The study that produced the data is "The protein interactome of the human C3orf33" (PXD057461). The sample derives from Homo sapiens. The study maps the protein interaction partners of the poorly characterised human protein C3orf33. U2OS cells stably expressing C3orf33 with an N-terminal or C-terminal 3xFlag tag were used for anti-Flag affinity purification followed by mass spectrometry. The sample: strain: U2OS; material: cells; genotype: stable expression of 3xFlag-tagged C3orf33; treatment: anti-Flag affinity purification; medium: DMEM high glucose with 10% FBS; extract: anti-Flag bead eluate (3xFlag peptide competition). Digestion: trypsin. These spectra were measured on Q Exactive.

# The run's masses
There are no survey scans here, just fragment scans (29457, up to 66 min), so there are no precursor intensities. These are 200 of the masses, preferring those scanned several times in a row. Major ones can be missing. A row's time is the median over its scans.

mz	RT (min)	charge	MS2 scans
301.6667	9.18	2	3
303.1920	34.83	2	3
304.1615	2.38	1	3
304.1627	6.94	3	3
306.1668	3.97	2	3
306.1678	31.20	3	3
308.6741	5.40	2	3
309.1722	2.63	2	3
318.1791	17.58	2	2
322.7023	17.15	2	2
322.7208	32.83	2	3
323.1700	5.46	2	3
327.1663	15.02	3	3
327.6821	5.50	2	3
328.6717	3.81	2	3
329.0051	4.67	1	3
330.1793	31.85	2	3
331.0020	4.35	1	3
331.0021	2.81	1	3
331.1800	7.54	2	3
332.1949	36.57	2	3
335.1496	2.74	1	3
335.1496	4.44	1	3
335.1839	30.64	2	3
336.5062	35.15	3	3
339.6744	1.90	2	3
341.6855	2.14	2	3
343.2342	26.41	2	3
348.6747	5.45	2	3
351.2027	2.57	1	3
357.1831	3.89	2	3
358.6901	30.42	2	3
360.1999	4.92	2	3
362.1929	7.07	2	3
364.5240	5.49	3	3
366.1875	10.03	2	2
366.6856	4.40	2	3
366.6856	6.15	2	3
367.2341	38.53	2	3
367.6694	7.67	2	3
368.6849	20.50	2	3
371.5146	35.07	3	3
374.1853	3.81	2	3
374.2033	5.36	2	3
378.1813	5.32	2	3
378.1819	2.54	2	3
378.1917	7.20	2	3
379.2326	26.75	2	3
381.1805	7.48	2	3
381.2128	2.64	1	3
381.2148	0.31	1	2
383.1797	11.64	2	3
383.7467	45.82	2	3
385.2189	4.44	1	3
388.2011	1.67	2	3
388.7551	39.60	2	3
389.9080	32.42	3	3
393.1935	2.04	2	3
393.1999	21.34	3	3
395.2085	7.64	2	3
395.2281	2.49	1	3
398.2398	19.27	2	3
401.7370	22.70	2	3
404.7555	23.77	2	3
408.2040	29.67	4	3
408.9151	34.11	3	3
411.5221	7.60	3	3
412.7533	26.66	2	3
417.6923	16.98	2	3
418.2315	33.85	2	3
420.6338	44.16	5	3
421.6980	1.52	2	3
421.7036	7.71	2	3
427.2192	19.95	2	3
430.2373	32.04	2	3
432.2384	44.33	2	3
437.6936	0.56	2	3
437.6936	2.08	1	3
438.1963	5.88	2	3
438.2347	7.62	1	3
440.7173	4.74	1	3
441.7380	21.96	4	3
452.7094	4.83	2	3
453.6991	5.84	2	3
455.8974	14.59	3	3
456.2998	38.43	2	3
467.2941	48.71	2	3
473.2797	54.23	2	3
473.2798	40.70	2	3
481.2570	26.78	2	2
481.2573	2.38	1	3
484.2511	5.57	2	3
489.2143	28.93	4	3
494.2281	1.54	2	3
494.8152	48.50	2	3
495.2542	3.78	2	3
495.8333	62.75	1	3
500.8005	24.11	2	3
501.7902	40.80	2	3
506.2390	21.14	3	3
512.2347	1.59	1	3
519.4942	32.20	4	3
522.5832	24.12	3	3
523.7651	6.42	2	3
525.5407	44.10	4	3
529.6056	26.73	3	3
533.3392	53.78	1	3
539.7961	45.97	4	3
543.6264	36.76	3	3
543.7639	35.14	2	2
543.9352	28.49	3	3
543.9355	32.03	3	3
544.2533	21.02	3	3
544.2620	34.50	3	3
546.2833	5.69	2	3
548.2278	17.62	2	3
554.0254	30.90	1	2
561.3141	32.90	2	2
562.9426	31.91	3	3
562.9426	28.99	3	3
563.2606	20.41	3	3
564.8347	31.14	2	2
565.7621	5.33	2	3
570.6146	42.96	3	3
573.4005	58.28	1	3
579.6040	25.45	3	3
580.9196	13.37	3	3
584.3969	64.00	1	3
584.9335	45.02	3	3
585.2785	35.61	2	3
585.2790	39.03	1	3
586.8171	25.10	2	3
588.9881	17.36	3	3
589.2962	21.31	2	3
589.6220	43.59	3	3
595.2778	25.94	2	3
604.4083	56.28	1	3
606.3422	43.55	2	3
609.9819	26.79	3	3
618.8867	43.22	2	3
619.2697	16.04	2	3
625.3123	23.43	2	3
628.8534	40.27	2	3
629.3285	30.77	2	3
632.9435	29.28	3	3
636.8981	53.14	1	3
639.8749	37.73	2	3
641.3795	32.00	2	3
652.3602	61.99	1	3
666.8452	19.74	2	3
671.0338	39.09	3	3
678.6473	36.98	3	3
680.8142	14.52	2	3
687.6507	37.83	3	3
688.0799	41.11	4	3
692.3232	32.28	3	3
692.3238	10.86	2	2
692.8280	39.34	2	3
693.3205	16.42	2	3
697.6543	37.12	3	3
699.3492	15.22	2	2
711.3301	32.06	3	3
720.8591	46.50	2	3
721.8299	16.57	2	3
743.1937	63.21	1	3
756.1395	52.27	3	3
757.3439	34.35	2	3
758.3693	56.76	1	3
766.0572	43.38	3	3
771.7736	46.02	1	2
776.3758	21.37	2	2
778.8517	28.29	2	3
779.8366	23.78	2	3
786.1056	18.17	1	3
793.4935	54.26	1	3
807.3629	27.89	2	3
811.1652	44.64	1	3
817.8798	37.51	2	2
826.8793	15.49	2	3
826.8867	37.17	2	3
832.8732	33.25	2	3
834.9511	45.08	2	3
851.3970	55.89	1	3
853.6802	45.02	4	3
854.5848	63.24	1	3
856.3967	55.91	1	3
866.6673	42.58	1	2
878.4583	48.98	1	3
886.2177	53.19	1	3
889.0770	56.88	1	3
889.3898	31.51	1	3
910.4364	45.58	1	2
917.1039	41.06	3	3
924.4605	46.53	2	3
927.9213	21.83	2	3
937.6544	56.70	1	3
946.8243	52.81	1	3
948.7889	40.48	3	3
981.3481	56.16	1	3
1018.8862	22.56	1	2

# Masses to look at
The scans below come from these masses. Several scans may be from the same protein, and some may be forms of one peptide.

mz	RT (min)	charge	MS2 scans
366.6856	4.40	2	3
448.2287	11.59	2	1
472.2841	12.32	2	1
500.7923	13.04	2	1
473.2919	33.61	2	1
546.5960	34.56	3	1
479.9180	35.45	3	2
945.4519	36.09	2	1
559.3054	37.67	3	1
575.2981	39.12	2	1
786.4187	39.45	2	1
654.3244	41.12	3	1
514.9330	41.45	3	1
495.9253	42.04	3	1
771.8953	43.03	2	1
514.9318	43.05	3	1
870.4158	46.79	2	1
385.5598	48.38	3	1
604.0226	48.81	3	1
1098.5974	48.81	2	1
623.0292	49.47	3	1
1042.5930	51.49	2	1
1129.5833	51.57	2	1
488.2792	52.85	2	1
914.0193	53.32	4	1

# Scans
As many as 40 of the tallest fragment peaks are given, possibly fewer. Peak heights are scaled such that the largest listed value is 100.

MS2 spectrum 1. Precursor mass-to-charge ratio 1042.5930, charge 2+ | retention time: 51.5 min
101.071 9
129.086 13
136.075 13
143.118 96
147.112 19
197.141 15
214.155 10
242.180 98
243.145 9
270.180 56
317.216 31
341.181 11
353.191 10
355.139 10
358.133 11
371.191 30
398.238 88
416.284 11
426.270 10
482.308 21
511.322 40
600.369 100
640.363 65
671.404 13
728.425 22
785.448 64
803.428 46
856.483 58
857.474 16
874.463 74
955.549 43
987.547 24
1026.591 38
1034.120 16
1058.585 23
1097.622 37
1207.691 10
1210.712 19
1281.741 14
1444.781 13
What it could be:
1. (cam)-LVQIEYALAAVAGGAPSVGIK (likely, 75%)
Peak assignments: 101.071 = Q immonium, 136.075 = Y immonium, 143.118 = a1, 147.112 = y1, 270.180 = b2, 317.216 = y3, 341.181 = internal PSVG, 371.191 = internal QIE, 398.238 = b3, 416.284 = y4, 511.322 = b4, 600.369 = y6, 640.363 = b5, 671.404 = y7, 728.425 = y8, 785.448 = y9, 803.428 = b6, 856.483 = y10, 874.463 = b7, 955.549 = y11, 987.547 = b8, 1026.591 = y12, 1058.585 = b9, 1097.622 = y13, 1210.712 = y14, 1281.741 = y15

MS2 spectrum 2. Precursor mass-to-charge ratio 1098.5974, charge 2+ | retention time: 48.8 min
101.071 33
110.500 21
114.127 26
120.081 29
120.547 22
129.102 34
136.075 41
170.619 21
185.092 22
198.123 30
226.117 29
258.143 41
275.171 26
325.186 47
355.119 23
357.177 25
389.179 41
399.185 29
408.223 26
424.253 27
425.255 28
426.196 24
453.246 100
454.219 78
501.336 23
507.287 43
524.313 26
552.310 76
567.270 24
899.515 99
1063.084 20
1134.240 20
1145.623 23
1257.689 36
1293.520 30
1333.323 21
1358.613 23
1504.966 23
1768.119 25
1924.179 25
What it could be:
1. (cam)-APLNVTNTAGTSLPSVDLLQK (possible, 40%)
Peak assignments: 101.071 = a1, 129.102 = y1-H2O, 198.123 = a2, 226.117 = b2, 258.143 = y2-NH3, 275.171 = y2, 325.186 = internal PLN, 399.185 = internal PSVD, 424.253 = internal PLNV, 453.246 = b4, 501.336 = y4, 524.313 = a5, 552.310 = b5, 899.515 = y8, 1257.689 = y12

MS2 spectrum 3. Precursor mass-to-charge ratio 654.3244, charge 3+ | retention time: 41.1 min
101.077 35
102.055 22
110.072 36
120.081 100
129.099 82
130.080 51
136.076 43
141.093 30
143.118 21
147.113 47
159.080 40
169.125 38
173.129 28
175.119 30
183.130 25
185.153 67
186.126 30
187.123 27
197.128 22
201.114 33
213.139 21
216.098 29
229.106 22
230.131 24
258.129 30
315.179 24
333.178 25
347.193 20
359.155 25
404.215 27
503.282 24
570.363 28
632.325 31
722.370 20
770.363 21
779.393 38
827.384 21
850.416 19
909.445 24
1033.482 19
What it could be:
1. KDDPVTNLNNAFEVAE(cam)K (probable, 90%)
Peak assignments: 102.055 = E immonium, 120.081 = F immonium, 147.113 = y1, 333.178 = y2, 359.155 = b3, 404.215 = y3, 503.282 = y4, 632.325 = y5, 770.363 = b7, 779.393 = y6

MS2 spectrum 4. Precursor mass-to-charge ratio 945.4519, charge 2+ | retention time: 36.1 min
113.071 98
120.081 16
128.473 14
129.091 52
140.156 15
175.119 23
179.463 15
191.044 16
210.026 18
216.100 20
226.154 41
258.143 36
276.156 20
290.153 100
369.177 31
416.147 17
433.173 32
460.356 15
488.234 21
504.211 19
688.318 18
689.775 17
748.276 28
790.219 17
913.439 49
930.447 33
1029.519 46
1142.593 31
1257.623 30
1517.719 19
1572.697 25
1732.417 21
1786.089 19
What it could be:
1. (cam)-M(ox)LDAEDIVNTARPDEK (likely, 70%)
Peak assignments: 258.143 = y2-H2O, 276.156 = y2, 290.153 = a2, 369.177 = b3-CH4SO, 433.173 = b3, 488.234 = y4, 504.211 = b4, 748.276 = b6, 913.439 = y8-NH3, 930.447 = y8, 1029.519 = y9, 1142.593 = y10, 1257.623 = y11

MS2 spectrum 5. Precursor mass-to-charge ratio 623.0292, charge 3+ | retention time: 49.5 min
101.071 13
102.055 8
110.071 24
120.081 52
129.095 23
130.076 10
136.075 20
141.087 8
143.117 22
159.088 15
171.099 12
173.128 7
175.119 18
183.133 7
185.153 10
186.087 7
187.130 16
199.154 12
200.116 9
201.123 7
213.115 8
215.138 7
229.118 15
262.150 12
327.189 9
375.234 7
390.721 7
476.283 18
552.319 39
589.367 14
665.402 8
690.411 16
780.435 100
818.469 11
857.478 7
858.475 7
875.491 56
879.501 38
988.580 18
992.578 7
What it could be:
1. (cam)-RLPGAIDVIGQTITISR (likely, 70%)
Peak assignments: 101.071 = Q immonium, 173.128 = internal IS-CO, 175.119 = y1, 186.087 = internal GQ, 201.123 = internal IS, 215.138 = internal TI, 229.118 = internal ID, 262.150 = y2, 375.234 = y3, 390.721 = b7²⁺, 476.283 = y4, 552.319 = b5, 589.367 = y5, 665.402 = b6, 690.411 = y6, 780.435 = b7, 818.469 = y7, 857.478 = y8-H2O, 858.475 = y8-H2O M+1, 875.491 = y8, 879.501 = b8, 988.580 = y9, 992.578 = b9

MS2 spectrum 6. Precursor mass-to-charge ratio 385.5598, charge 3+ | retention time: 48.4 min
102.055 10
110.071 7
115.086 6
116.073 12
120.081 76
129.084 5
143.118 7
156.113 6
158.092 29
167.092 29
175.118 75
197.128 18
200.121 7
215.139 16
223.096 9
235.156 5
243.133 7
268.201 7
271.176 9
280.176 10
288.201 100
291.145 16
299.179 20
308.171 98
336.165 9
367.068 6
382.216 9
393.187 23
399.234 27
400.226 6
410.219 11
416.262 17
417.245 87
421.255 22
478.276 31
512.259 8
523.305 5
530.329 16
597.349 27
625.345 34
What it could be:
1. LH(cam)LGFIEIR (possible, 40%)
2. (cam)-LHLGFIEIR (unlikely, 35%)
Positional isomers that this scan does not fully resolve.
Peak assignments for the first candidate: 102.055 = E immonium, 110.071 = H immonium, 120.081 = F immonium, 158.092 = y1-NH3, 175.118 = y1, 200.121 = y3-H2O²⁺, 215.139 = internal IE-CO, 243.133 = internal IE, 271.176 = y2-NH3, 280.176 = a2, 288.201 = y2, 308.171 = b2, 399.234 = y3-H2O, 417.245 = y3, 421.255 = b3, 478.276 = b4, 512.259 = internal H(cam)LGF, 530.329 = y4, 597.349 = a5, 625.345 = b5

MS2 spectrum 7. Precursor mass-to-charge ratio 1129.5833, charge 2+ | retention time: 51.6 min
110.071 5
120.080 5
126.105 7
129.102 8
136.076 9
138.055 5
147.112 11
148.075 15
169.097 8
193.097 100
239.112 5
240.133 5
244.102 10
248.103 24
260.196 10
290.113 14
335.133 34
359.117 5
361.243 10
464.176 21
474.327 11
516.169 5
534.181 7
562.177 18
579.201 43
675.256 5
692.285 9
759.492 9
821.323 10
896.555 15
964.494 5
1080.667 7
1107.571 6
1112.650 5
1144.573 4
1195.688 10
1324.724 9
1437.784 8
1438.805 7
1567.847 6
What it could be:
1. (cam)-YNEDLELEDAIHTAILTLK (likely, 70%)
Peak assignments: 110.071 = H immonium, 129.102 = y1-H2O, 136.076 = Y immonium, 147.112 = y1, 193.097 = a1, 239.112 = internal HT, 260.196 = y2, 335.133 = b2, 359.117 = internal NED, 361.243 = y3, 464.176 = b3, 474.327 = y4, 562.177 = b4-NH3, 579.201 = b4, 675.256 = b5-NH3, 692.285 = b5, 759.492 = y7, 821.323 = b6, 896.555 = y8, 1080.667 = y10, 1195.688 = y11, 1324.724 = y12

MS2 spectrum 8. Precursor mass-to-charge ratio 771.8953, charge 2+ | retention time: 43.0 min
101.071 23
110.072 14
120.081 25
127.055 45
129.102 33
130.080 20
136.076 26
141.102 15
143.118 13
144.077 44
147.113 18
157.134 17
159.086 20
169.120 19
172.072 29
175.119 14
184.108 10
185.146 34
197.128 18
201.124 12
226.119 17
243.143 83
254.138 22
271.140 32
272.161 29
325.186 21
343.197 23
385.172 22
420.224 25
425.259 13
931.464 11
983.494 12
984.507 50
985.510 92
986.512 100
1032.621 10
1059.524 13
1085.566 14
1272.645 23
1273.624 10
What it could be:
1. (cam)-NVNVQNFHISWK (likely, 80%)
Peak assignments: 101.071 = Q immonium, 110.072 = H immonium, 120.081 = F immonium, 129.102 = y1-H2O, 144.077 = a1, 147.113 = y1, 172.072 = b1, 243.143 = a2, 271.140 = b2, 420.224 = y3, 1059.524 = y8, 1272.645 = y10

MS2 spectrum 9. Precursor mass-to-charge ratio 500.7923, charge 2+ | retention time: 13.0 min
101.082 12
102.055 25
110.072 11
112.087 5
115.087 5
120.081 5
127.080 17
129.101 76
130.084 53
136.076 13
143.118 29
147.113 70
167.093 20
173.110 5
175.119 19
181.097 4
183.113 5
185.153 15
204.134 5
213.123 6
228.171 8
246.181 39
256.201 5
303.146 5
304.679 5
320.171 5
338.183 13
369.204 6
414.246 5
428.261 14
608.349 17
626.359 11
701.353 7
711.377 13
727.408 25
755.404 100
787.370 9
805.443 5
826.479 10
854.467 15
What it could be:
1. (cam)-RLTPTEVK (likely, 65%)
Peak assignments: 102.055 = E immonium, 112.087 = R-NH3 immonium, 129.101 = y1-H2O, 130.084 = y1-NH3, 147.113 = y1, 228.171 = y2-H2O, 246.181 = y2, 304.679 = b5-H2O²⁺, 369.204 = b6-H2O²⁺, 428.261 = b3, 608.349 = b5-H2O, 626.359 = b5, 727.408 = a6, 755.404 = b6, 826.479 = a7, 854.467 = b7

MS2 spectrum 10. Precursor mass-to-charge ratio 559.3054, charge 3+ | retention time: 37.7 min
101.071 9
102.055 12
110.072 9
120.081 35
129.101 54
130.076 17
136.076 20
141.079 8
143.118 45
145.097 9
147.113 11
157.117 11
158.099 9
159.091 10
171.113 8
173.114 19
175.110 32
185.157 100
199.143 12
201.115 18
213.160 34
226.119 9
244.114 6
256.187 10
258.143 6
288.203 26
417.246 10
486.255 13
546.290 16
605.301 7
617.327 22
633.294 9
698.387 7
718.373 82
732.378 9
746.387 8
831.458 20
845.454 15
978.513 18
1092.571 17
What it could be:
1. VLAGDKNFITAEELR (confident, 99%)
Peak assignments: 102.055 = E immonium, 120.081 = F immonium, 213.160 = b2, 288.203 = y2, 417.246 = y3, 546.290 = y4, 617.327 = y5, 698.387 = b7, 718.373 = y6, 732.378 = y13²⁺, 831.458 = y7, 845.454 = b8, 1092.571 = y9

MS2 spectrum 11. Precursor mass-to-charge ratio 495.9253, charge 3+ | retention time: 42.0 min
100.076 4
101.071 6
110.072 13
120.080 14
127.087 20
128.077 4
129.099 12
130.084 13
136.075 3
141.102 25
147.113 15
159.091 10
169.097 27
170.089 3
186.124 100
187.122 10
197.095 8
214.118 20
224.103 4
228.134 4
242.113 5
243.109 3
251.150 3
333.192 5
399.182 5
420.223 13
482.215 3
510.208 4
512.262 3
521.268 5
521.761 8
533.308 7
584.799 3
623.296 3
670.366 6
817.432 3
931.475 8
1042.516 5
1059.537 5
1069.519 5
What it could be:
1. NVNVQNFHISWK (confident, 99%)
Peak assignments: 101.071 = Q immonium, 110.072 = H immonium, 120.080 = F immonium, 130.084 = y1-NH3, 147.113 = y1, 159.091 = W immonium, 186.124 = a2, 214.118 = b2, 228.134 = internal VQ, 243.109 = internal QN, 251.150 = internal HI, 333.192 = y2, 420.223 = y3, 512.262 = internal NFHI, 521.268 = y8-H2O²⁺, 521.761 = y8-NH3²⁺, 533.308 = y4, 670.366 = y5, 817.432 = y6, 931.475 = y7, 1042.516 = y8-NH3, 1059.537 = y8

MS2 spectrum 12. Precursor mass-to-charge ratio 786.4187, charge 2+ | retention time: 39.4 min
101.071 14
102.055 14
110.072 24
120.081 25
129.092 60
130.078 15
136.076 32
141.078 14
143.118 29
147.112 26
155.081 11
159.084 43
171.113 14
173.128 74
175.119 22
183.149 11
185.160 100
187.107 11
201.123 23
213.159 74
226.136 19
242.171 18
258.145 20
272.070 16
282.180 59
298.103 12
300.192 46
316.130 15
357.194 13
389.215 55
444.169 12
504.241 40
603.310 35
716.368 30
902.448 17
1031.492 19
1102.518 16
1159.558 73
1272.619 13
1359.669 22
What it could be:
1. LVSIGAEE(cam)IVDGNAK (likely, 70%)
Peak assignments: 102.055 = E immonium, 143.118 = internal IG-CO, 147.112 = y1, 171.113 = internal IG, 187.107 = internal VS, 201.123 = y2-NH3, 213.159 = b2, 258.145 = internal SIG, 282.180 = b3-H2O, 300.192 = b3, 389.215 = y4, 444.169 = internal GAEE(cam), 504.241 = y5, 603.310 = y6, 902.448 = y8, 1031.492 = y9, 1102.518 = y10, 1159.558 = y11, 1272.619 = y12, 1359.669 = y13

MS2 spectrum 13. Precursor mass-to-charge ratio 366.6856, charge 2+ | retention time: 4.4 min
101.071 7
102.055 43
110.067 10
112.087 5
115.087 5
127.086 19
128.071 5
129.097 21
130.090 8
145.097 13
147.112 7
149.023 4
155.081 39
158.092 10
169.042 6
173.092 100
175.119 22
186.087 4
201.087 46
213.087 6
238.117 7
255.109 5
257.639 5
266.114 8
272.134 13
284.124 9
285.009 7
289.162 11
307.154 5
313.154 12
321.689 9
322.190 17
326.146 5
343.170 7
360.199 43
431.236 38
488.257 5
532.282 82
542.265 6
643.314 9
What it could be:
1. AETAANR (confident, 99%)
Peak assignments: 102.055 = E immonium, 112.087 = R-NH3 immonium, 158.092 = y1-NH3, 173.092 = a2, 175.119 = y1, 186.087 = internal AN, 201.087 = b2, 257.639 = y5-H2O²⁺, 272.134 = y2-NH3, 284.124 = b3-H2O, 289.162 = y2, 343.170 = y3-NH3, 360.199 = y3, 431.236 = y4, 532.282 = y5, 643.314 = y6-H2O

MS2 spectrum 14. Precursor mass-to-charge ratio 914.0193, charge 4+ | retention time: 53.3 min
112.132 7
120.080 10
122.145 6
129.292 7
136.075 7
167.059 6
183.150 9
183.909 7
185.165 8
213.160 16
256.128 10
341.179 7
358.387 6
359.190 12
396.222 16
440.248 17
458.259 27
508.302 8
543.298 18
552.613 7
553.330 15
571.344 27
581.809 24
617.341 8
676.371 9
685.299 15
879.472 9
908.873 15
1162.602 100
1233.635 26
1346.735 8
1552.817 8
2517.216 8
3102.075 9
What it could be:
1. VLSSAIPVAGAPLVTATTTAVSSVLLAPSVFQQTVTR (possible, 60%)
Peak assignments: 120.080 = F immonium, 185.165 = a2, 213.160 = b2, 256.128 = internal APS, 359.190 = internal LSSA, 396.222 = internal PVAGA, 440.248 = b5-H2O, 458.259 = b5, 553.330 = b6-H2O, 571.344 = b6, 581.809 = y10²⁺, 617.341 = y11²⁺, 879.472 = y7, 1162.602 = y10, 1233.635 = y11, 1346.735 = y12

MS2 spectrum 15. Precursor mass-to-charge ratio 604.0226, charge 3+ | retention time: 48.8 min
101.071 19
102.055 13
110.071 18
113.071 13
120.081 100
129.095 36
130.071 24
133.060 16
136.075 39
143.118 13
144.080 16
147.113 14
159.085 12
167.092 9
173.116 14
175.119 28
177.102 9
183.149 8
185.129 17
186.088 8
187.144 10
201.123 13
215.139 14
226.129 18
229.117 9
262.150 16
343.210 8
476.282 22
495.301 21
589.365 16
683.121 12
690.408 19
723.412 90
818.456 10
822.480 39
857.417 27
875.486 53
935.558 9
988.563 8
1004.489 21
What it could be:
1. RLPGAIDVIGQTITISR (confident, 99%)
Peak assignments: 101.071 = Q immonium, 175.119 = y1, 262.150 = y2, 476.282 = y4, 495.301 = b5, 589.365 = y5, 690.408 = y6, 723.412 = b7, 822.480 = b8, 875.486 = y8, 935.558 = b9, 988.563 = y9

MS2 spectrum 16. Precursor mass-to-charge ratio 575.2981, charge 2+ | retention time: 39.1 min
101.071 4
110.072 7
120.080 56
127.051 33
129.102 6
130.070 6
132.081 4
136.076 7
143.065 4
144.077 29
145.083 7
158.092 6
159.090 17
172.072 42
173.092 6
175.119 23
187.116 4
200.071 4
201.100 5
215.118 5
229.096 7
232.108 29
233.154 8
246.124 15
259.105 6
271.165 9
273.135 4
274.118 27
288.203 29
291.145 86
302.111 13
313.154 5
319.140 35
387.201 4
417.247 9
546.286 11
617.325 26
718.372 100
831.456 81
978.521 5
Relative to scan 10, the neutral mass is about 526.31 Da lighter. Recurring here: scan 10's y2, y3, y4, y5, y6 and y7. Moved by the same mass: scan 10's b7 to 172.072 (b1 here), b8 to 319.140 (b2 here).
What it could be:
1. (cam)-NFITAEELR (probable, 85%)
Peak assignments: 120.080 = F immonium, 144.077 = a1, 158.092 = y1-NH3, 172.072 = b1, 173.092 = internal TA, 175.119 = y1, 288.203 = y2, 291.145 = a2, 302.111 = b2-NH3, 319.140 = b2, 417.247 = y3, 546.286 = y4, 617.325 = y5, 718.372 = y6, 831.456 = y7, 978.521 = y8

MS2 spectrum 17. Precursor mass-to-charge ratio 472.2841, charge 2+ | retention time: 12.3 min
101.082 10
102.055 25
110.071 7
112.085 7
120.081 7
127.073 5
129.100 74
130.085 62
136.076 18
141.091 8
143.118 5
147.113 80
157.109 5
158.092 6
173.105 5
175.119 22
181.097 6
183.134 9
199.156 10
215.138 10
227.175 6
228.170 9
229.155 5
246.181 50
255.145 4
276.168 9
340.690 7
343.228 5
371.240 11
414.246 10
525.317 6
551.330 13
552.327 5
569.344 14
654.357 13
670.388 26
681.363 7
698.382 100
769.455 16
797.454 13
What it could be:
1. RLTPTEVK (probable, 90%)
Peak assignments: 102.055 = E immonium, 130.085 = y1-NH3, 147.113 = y1, 215.138 = internal LT, 228.170 = y2-H2O, 229.155 = y2-NH3, 246.181 = y2, 276.168 = b5-H2O²⁺, 340.690 = b6-H2O²⁺, 371.240 = b3, 551.330 = b5-H2O, 569.344 = b5, 670.388 = a6, 681.363 = b6-NH3, 698.382 = b6, 769.455 = a7, 797.454 = b7

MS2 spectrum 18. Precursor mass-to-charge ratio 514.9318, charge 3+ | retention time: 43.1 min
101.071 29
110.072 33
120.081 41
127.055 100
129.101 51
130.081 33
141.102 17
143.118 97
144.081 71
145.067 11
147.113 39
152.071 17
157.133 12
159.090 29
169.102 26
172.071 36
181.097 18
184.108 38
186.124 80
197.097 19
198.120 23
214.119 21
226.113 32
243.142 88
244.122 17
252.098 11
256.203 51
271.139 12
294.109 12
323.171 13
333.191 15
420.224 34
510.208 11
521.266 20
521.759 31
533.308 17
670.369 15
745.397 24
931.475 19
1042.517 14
Against scan 11, this peptide measures about 57.02 Da heavier. Shared peaks include that scan's y1, y2, y3, y4, y5 and y7. Moved by the same mass: that scan's b2 to 271.139.
What it could be:
1. (cam)-NVNVQNFHISWK (probable, 85%)
Peak assignments: 101.071 = Q immonium, 110.072 = H immonium, 120.081 = F immonium, 129.101 = y1-H2O, 147.113 = y1, 159.090 = W immonium, 172.071 = b1, 243.142 = a2, 271.139 = b2, 333.191 = y2, 420.224 = y3, 521.266 = y8-H2O²⁺, 521.759 = y8-NH3²⁺, 533.308 = y4, 670.369 = y5, 931.475 = y7, 1042.517 = y8-NH3

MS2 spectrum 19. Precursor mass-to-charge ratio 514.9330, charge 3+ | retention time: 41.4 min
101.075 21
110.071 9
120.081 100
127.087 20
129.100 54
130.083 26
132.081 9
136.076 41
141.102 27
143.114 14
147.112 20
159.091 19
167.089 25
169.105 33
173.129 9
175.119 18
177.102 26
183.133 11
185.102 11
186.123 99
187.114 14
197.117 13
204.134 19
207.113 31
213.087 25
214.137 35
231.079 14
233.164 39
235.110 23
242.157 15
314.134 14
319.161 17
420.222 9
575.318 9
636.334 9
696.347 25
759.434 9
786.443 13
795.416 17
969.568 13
What it could be: none found

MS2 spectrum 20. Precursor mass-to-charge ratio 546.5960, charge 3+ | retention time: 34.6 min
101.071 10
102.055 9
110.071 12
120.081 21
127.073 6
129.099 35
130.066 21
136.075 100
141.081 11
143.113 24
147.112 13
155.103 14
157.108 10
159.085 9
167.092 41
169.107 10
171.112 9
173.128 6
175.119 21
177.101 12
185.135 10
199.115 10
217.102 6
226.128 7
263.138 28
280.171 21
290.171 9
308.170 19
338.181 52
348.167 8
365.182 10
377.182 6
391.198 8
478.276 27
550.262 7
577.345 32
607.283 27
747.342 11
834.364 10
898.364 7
What it could be:
1. (cam)-HIGLVYSGM(ox)GPDYR (unlikely, 35%)
2. H(cam)IGLVYSGM(ox)GPDYR (unlikely, 35%)
Positional isomers that this scan does not fully resolve.
Peak assignments for the first candidate: 110.071 = H immonium, 136.075 = Y immonium, 157.108 = y1-H2O, 167.092 = a1, 171.112 = internal IG, 175.119 = y1, 263.138 = internal VY, 280.171 = b5-H2O²⁺, 308.170 = b2, 338.181 = y2, 478.276 = b4, 550.262 = y4, 577.345 = b5, 607.283 = y5, 747.342 = y7-CH4SO, 898.364 = y8

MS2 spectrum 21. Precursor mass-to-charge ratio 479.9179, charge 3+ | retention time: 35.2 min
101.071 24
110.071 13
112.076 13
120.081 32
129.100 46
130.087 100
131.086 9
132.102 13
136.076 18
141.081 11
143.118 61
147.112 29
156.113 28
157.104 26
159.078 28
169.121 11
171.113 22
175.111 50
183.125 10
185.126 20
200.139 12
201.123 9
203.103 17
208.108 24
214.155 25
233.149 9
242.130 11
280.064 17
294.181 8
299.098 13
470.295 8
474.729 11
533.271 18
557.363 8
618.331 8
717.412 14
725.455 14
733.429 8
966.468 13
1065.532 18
What it could be:
1. TTGIVETH(cam)FTFK (unlikely, 35%)
2. TTGIVE(cam)THFTFK (unlikely, 5%)
Positional isomers that this scan does not fully resolve.
Peak assignments for the first candidate: 110.071 = H immonium, 120.081 = F immonium, 130.087 = y1-NH3, 147.112 = y1, 203.103 = b2, 294.181 = y2, 474.729 = y7-H2O²⁺, 533.271 = y8²⁺, 966.468 = y7, 1065.532 = y8

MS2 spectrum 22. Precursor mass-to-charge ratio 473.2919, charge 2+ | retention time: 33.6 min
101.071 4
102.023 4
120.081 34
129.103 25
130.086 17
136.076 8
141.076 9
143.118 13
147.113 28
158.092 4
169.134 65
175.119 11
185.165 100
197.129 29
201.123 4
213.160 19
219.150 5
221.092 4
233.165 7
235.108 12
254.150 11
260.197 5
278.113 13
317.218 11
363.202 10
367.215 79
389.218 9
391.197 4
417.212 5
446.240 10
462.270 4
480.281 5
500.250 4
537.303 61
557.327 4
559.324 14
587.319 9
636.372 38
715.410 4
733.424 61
What it could be:
1. LVPVGYGIK (confident, 99%)
Peak assignments: 129.103 = y1-H2O, 130.086 = y1-NH3, 136.076 = Y immonium, 147.113 = y1, 169.134 = internal VP-CO, 185.165 = a2, 197.129 = internal VP, 213.160 = b2, 221.092 = internal GY, 254.150 = internal PVG, 260.197 = y2, 278.113 = internal GYG, 317.218 = y3, 367.215 = y7²⁺, 391.197 = internal GYGI, 417.212 = internal PVGY, 462.270 = y4-H2O, 480.281 = y4, 537.303 = y5, 587.319 = internal PVGYGI, 636.372 = y6, 733.424 = y7

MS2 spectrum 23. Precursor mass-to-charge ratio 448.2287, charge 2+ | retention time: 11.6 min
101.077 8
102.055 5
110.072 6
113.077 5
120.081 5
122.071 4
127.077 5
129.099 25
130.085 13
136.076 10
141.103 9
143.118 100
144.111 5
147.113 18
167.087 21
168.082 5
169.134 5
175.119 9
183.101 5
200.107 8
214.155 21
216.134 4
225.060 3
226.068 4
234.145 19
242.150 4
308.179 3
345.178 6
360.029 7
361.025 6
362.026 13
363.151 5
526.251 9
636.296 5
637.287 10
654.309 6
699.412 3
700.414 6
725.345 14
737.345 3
What it could be:
1. (cam)-LAQYESK (probable, 85%)
Peak assignments: 102.055 = E immonium, 130.085 = y1-NH3, 136.076 = Y immonium, 143.118 = a1, 147.113 = y1, 214.155 = a2, 216.134 = y2-H2O, 234.145 = y2, 242.150 = b2, 345.178 = y3-H2O, 526.251 = y4, 636.296 = y5-H2O, 637.287 = y5-NH3, 654.309 = y5, 725.345 = y6

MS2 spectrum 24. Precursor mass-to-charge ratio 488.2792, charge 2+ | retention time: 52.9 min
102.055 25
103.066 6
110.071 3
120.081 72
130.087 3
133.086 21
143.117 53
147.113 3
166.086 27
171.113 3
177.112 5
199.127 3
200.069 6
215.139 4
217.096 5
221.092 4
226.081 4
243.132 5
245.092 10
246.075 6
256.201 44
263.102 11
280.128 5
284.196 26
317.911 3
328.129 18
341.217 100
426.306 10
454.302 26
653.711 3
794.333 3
What it could be:
1. (cam)-ILGLLENF (probable, 90%)
Peak assignments: 102.055 = E immonium, 120.081 = F immonium, 143.117 = a1, 166.086 = y1, 171.113 = b1, 215.139 = internal LE-CO, 243.132 = internal LE, 256.201 = a2, 263.102 = y2-NH3, 280.128 = y2, 284.196 = b2, 341.217 = b3, 426.306 = a4, 454.302 = b4

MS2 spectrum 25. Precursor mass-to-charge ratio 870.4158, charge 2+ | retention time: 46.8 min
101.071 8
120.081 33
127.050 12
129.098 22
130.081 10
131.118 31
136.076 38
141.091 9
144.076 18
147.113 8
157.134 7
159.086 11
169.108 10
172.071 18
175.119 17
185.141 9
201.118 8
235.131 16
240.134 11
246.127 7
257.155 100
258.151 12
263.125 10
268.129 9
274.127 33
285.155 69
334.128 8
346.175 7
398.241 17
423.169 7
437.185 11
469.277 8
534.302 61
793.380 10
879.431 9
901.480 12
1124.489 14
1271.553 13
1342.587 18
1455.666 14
What it could be:
1. (cam)-NLIAFSEDGSDPYVR (probable, 85%)
Peak assignments: 120.081 = F immonium, 136.076 = Y immonium, 144.076 = a1, 172.071 = b1, 175.119 = y1, 268.129 = b2-NH3, 285.155 = b2, 398.241 = b3, 469.277 = b4, 534.302 = y4, 793.380 = y7, 1124.489 = y10, 1271.553 = y11, 1342.587 = y12, 1455.666 = y13

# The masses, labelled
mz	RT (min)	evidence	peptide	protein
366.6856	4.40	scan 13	AETAANR	ACTN4 (or a close relative)
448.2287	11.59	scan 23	(cam)-LAQYESK	EEF1B2
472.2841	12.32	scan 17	RLTPTEVK	PSMA2
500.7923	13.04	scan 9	(cam)-RLTPTEVK (uncertain)	PSMA2, if the peptide is right
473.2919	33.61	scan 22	LVPVGYGIK	EEF1B2
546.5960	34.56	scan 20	(cam)-HIGLVYSGM(ox)GPDYR (only a guess)	PSMA2, if the peptide is right
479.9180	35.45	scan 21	TTGIVETH(cam)FTFK (only a guess)	GNAI3 (or a close relative), if the peptide is right
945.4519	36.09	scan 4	(cam)-M(ox)LDAEDIVNTARPDEK (uncertain)	ACTN4, if the peptide is right
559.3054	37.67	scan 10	VLAGDKNFITAEELR	ACTN4
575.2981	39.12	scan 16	(cam)-NFITAEELR	ACTN4
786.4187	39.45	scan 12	LVSIGAEE(cam)IVDGNAK (uncertain)	ACTN4, if the peptide is right
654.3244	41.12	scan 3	KDDPVTNLNNAFEVAE(cam)K	ACTN4
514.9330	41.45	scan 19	unknown	-
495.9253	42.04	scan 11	NVNVQNFHISWK	ACTN4
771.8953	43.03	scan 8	(cam)-NVNVQNFHISWK (uncertain)	ACTN4, if the peptide is right
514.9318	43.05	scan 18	(cam)-NVNVQNFHISWK	ACTN4
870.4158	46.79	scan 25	(cam)-NLIAFSEDGSDPYVR	ESYT2
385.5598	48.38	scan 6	LH(cam)LGFIEIR (only a guess)	LUC7L2, if the peptide is right
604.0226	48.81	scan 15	RLPGAIDVIGQTITISR	FIP1L1
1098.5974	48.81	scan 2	(cam)-APLNVTNTAGTSLPSVDLLQK (only a guess)	DCP1A, if the peptide is right
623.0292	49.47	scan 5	(cam)-RLPGAIDVIGQTITISR (uncertain)	FIP1L1, if the peptide is right
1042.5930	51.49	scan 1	(cam)-LVQIEYALAAVAGGAPSVGIK (uncertain)	PSMA2, if the peptide is right
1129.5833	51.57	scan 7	(cam)-YNEDLELEDAIHTAILTLK (uncertain)	PSMA2, if the peptide is right
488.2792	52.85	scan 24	(cam)-ILGLLENF	CTNNBL1
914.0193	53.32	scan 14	VLSSAIPVAGAPLVTATTTAVSSVLLAPSVFQQTVTR (uncertain)	DCP1A, if the peptide is right

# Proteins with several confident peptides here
- Scans 3, 10, 11, 13, 16 and 18: 5 peptides of Alpha-actinin-4 (ACTN4, O43707). These scans cover residues 182-193, 217-233, 274-280 and 854-868 of its 911 residues. 1 of the peptides could also come from a close relative. Scans 4, 8 and 12 may belong here too.
- Scans 22 and 23: 2 peptides of Elongation factor 1-beta (EEF1B2, P24534). These scans cover residues 123-129 and 177-185 of its 225 residues.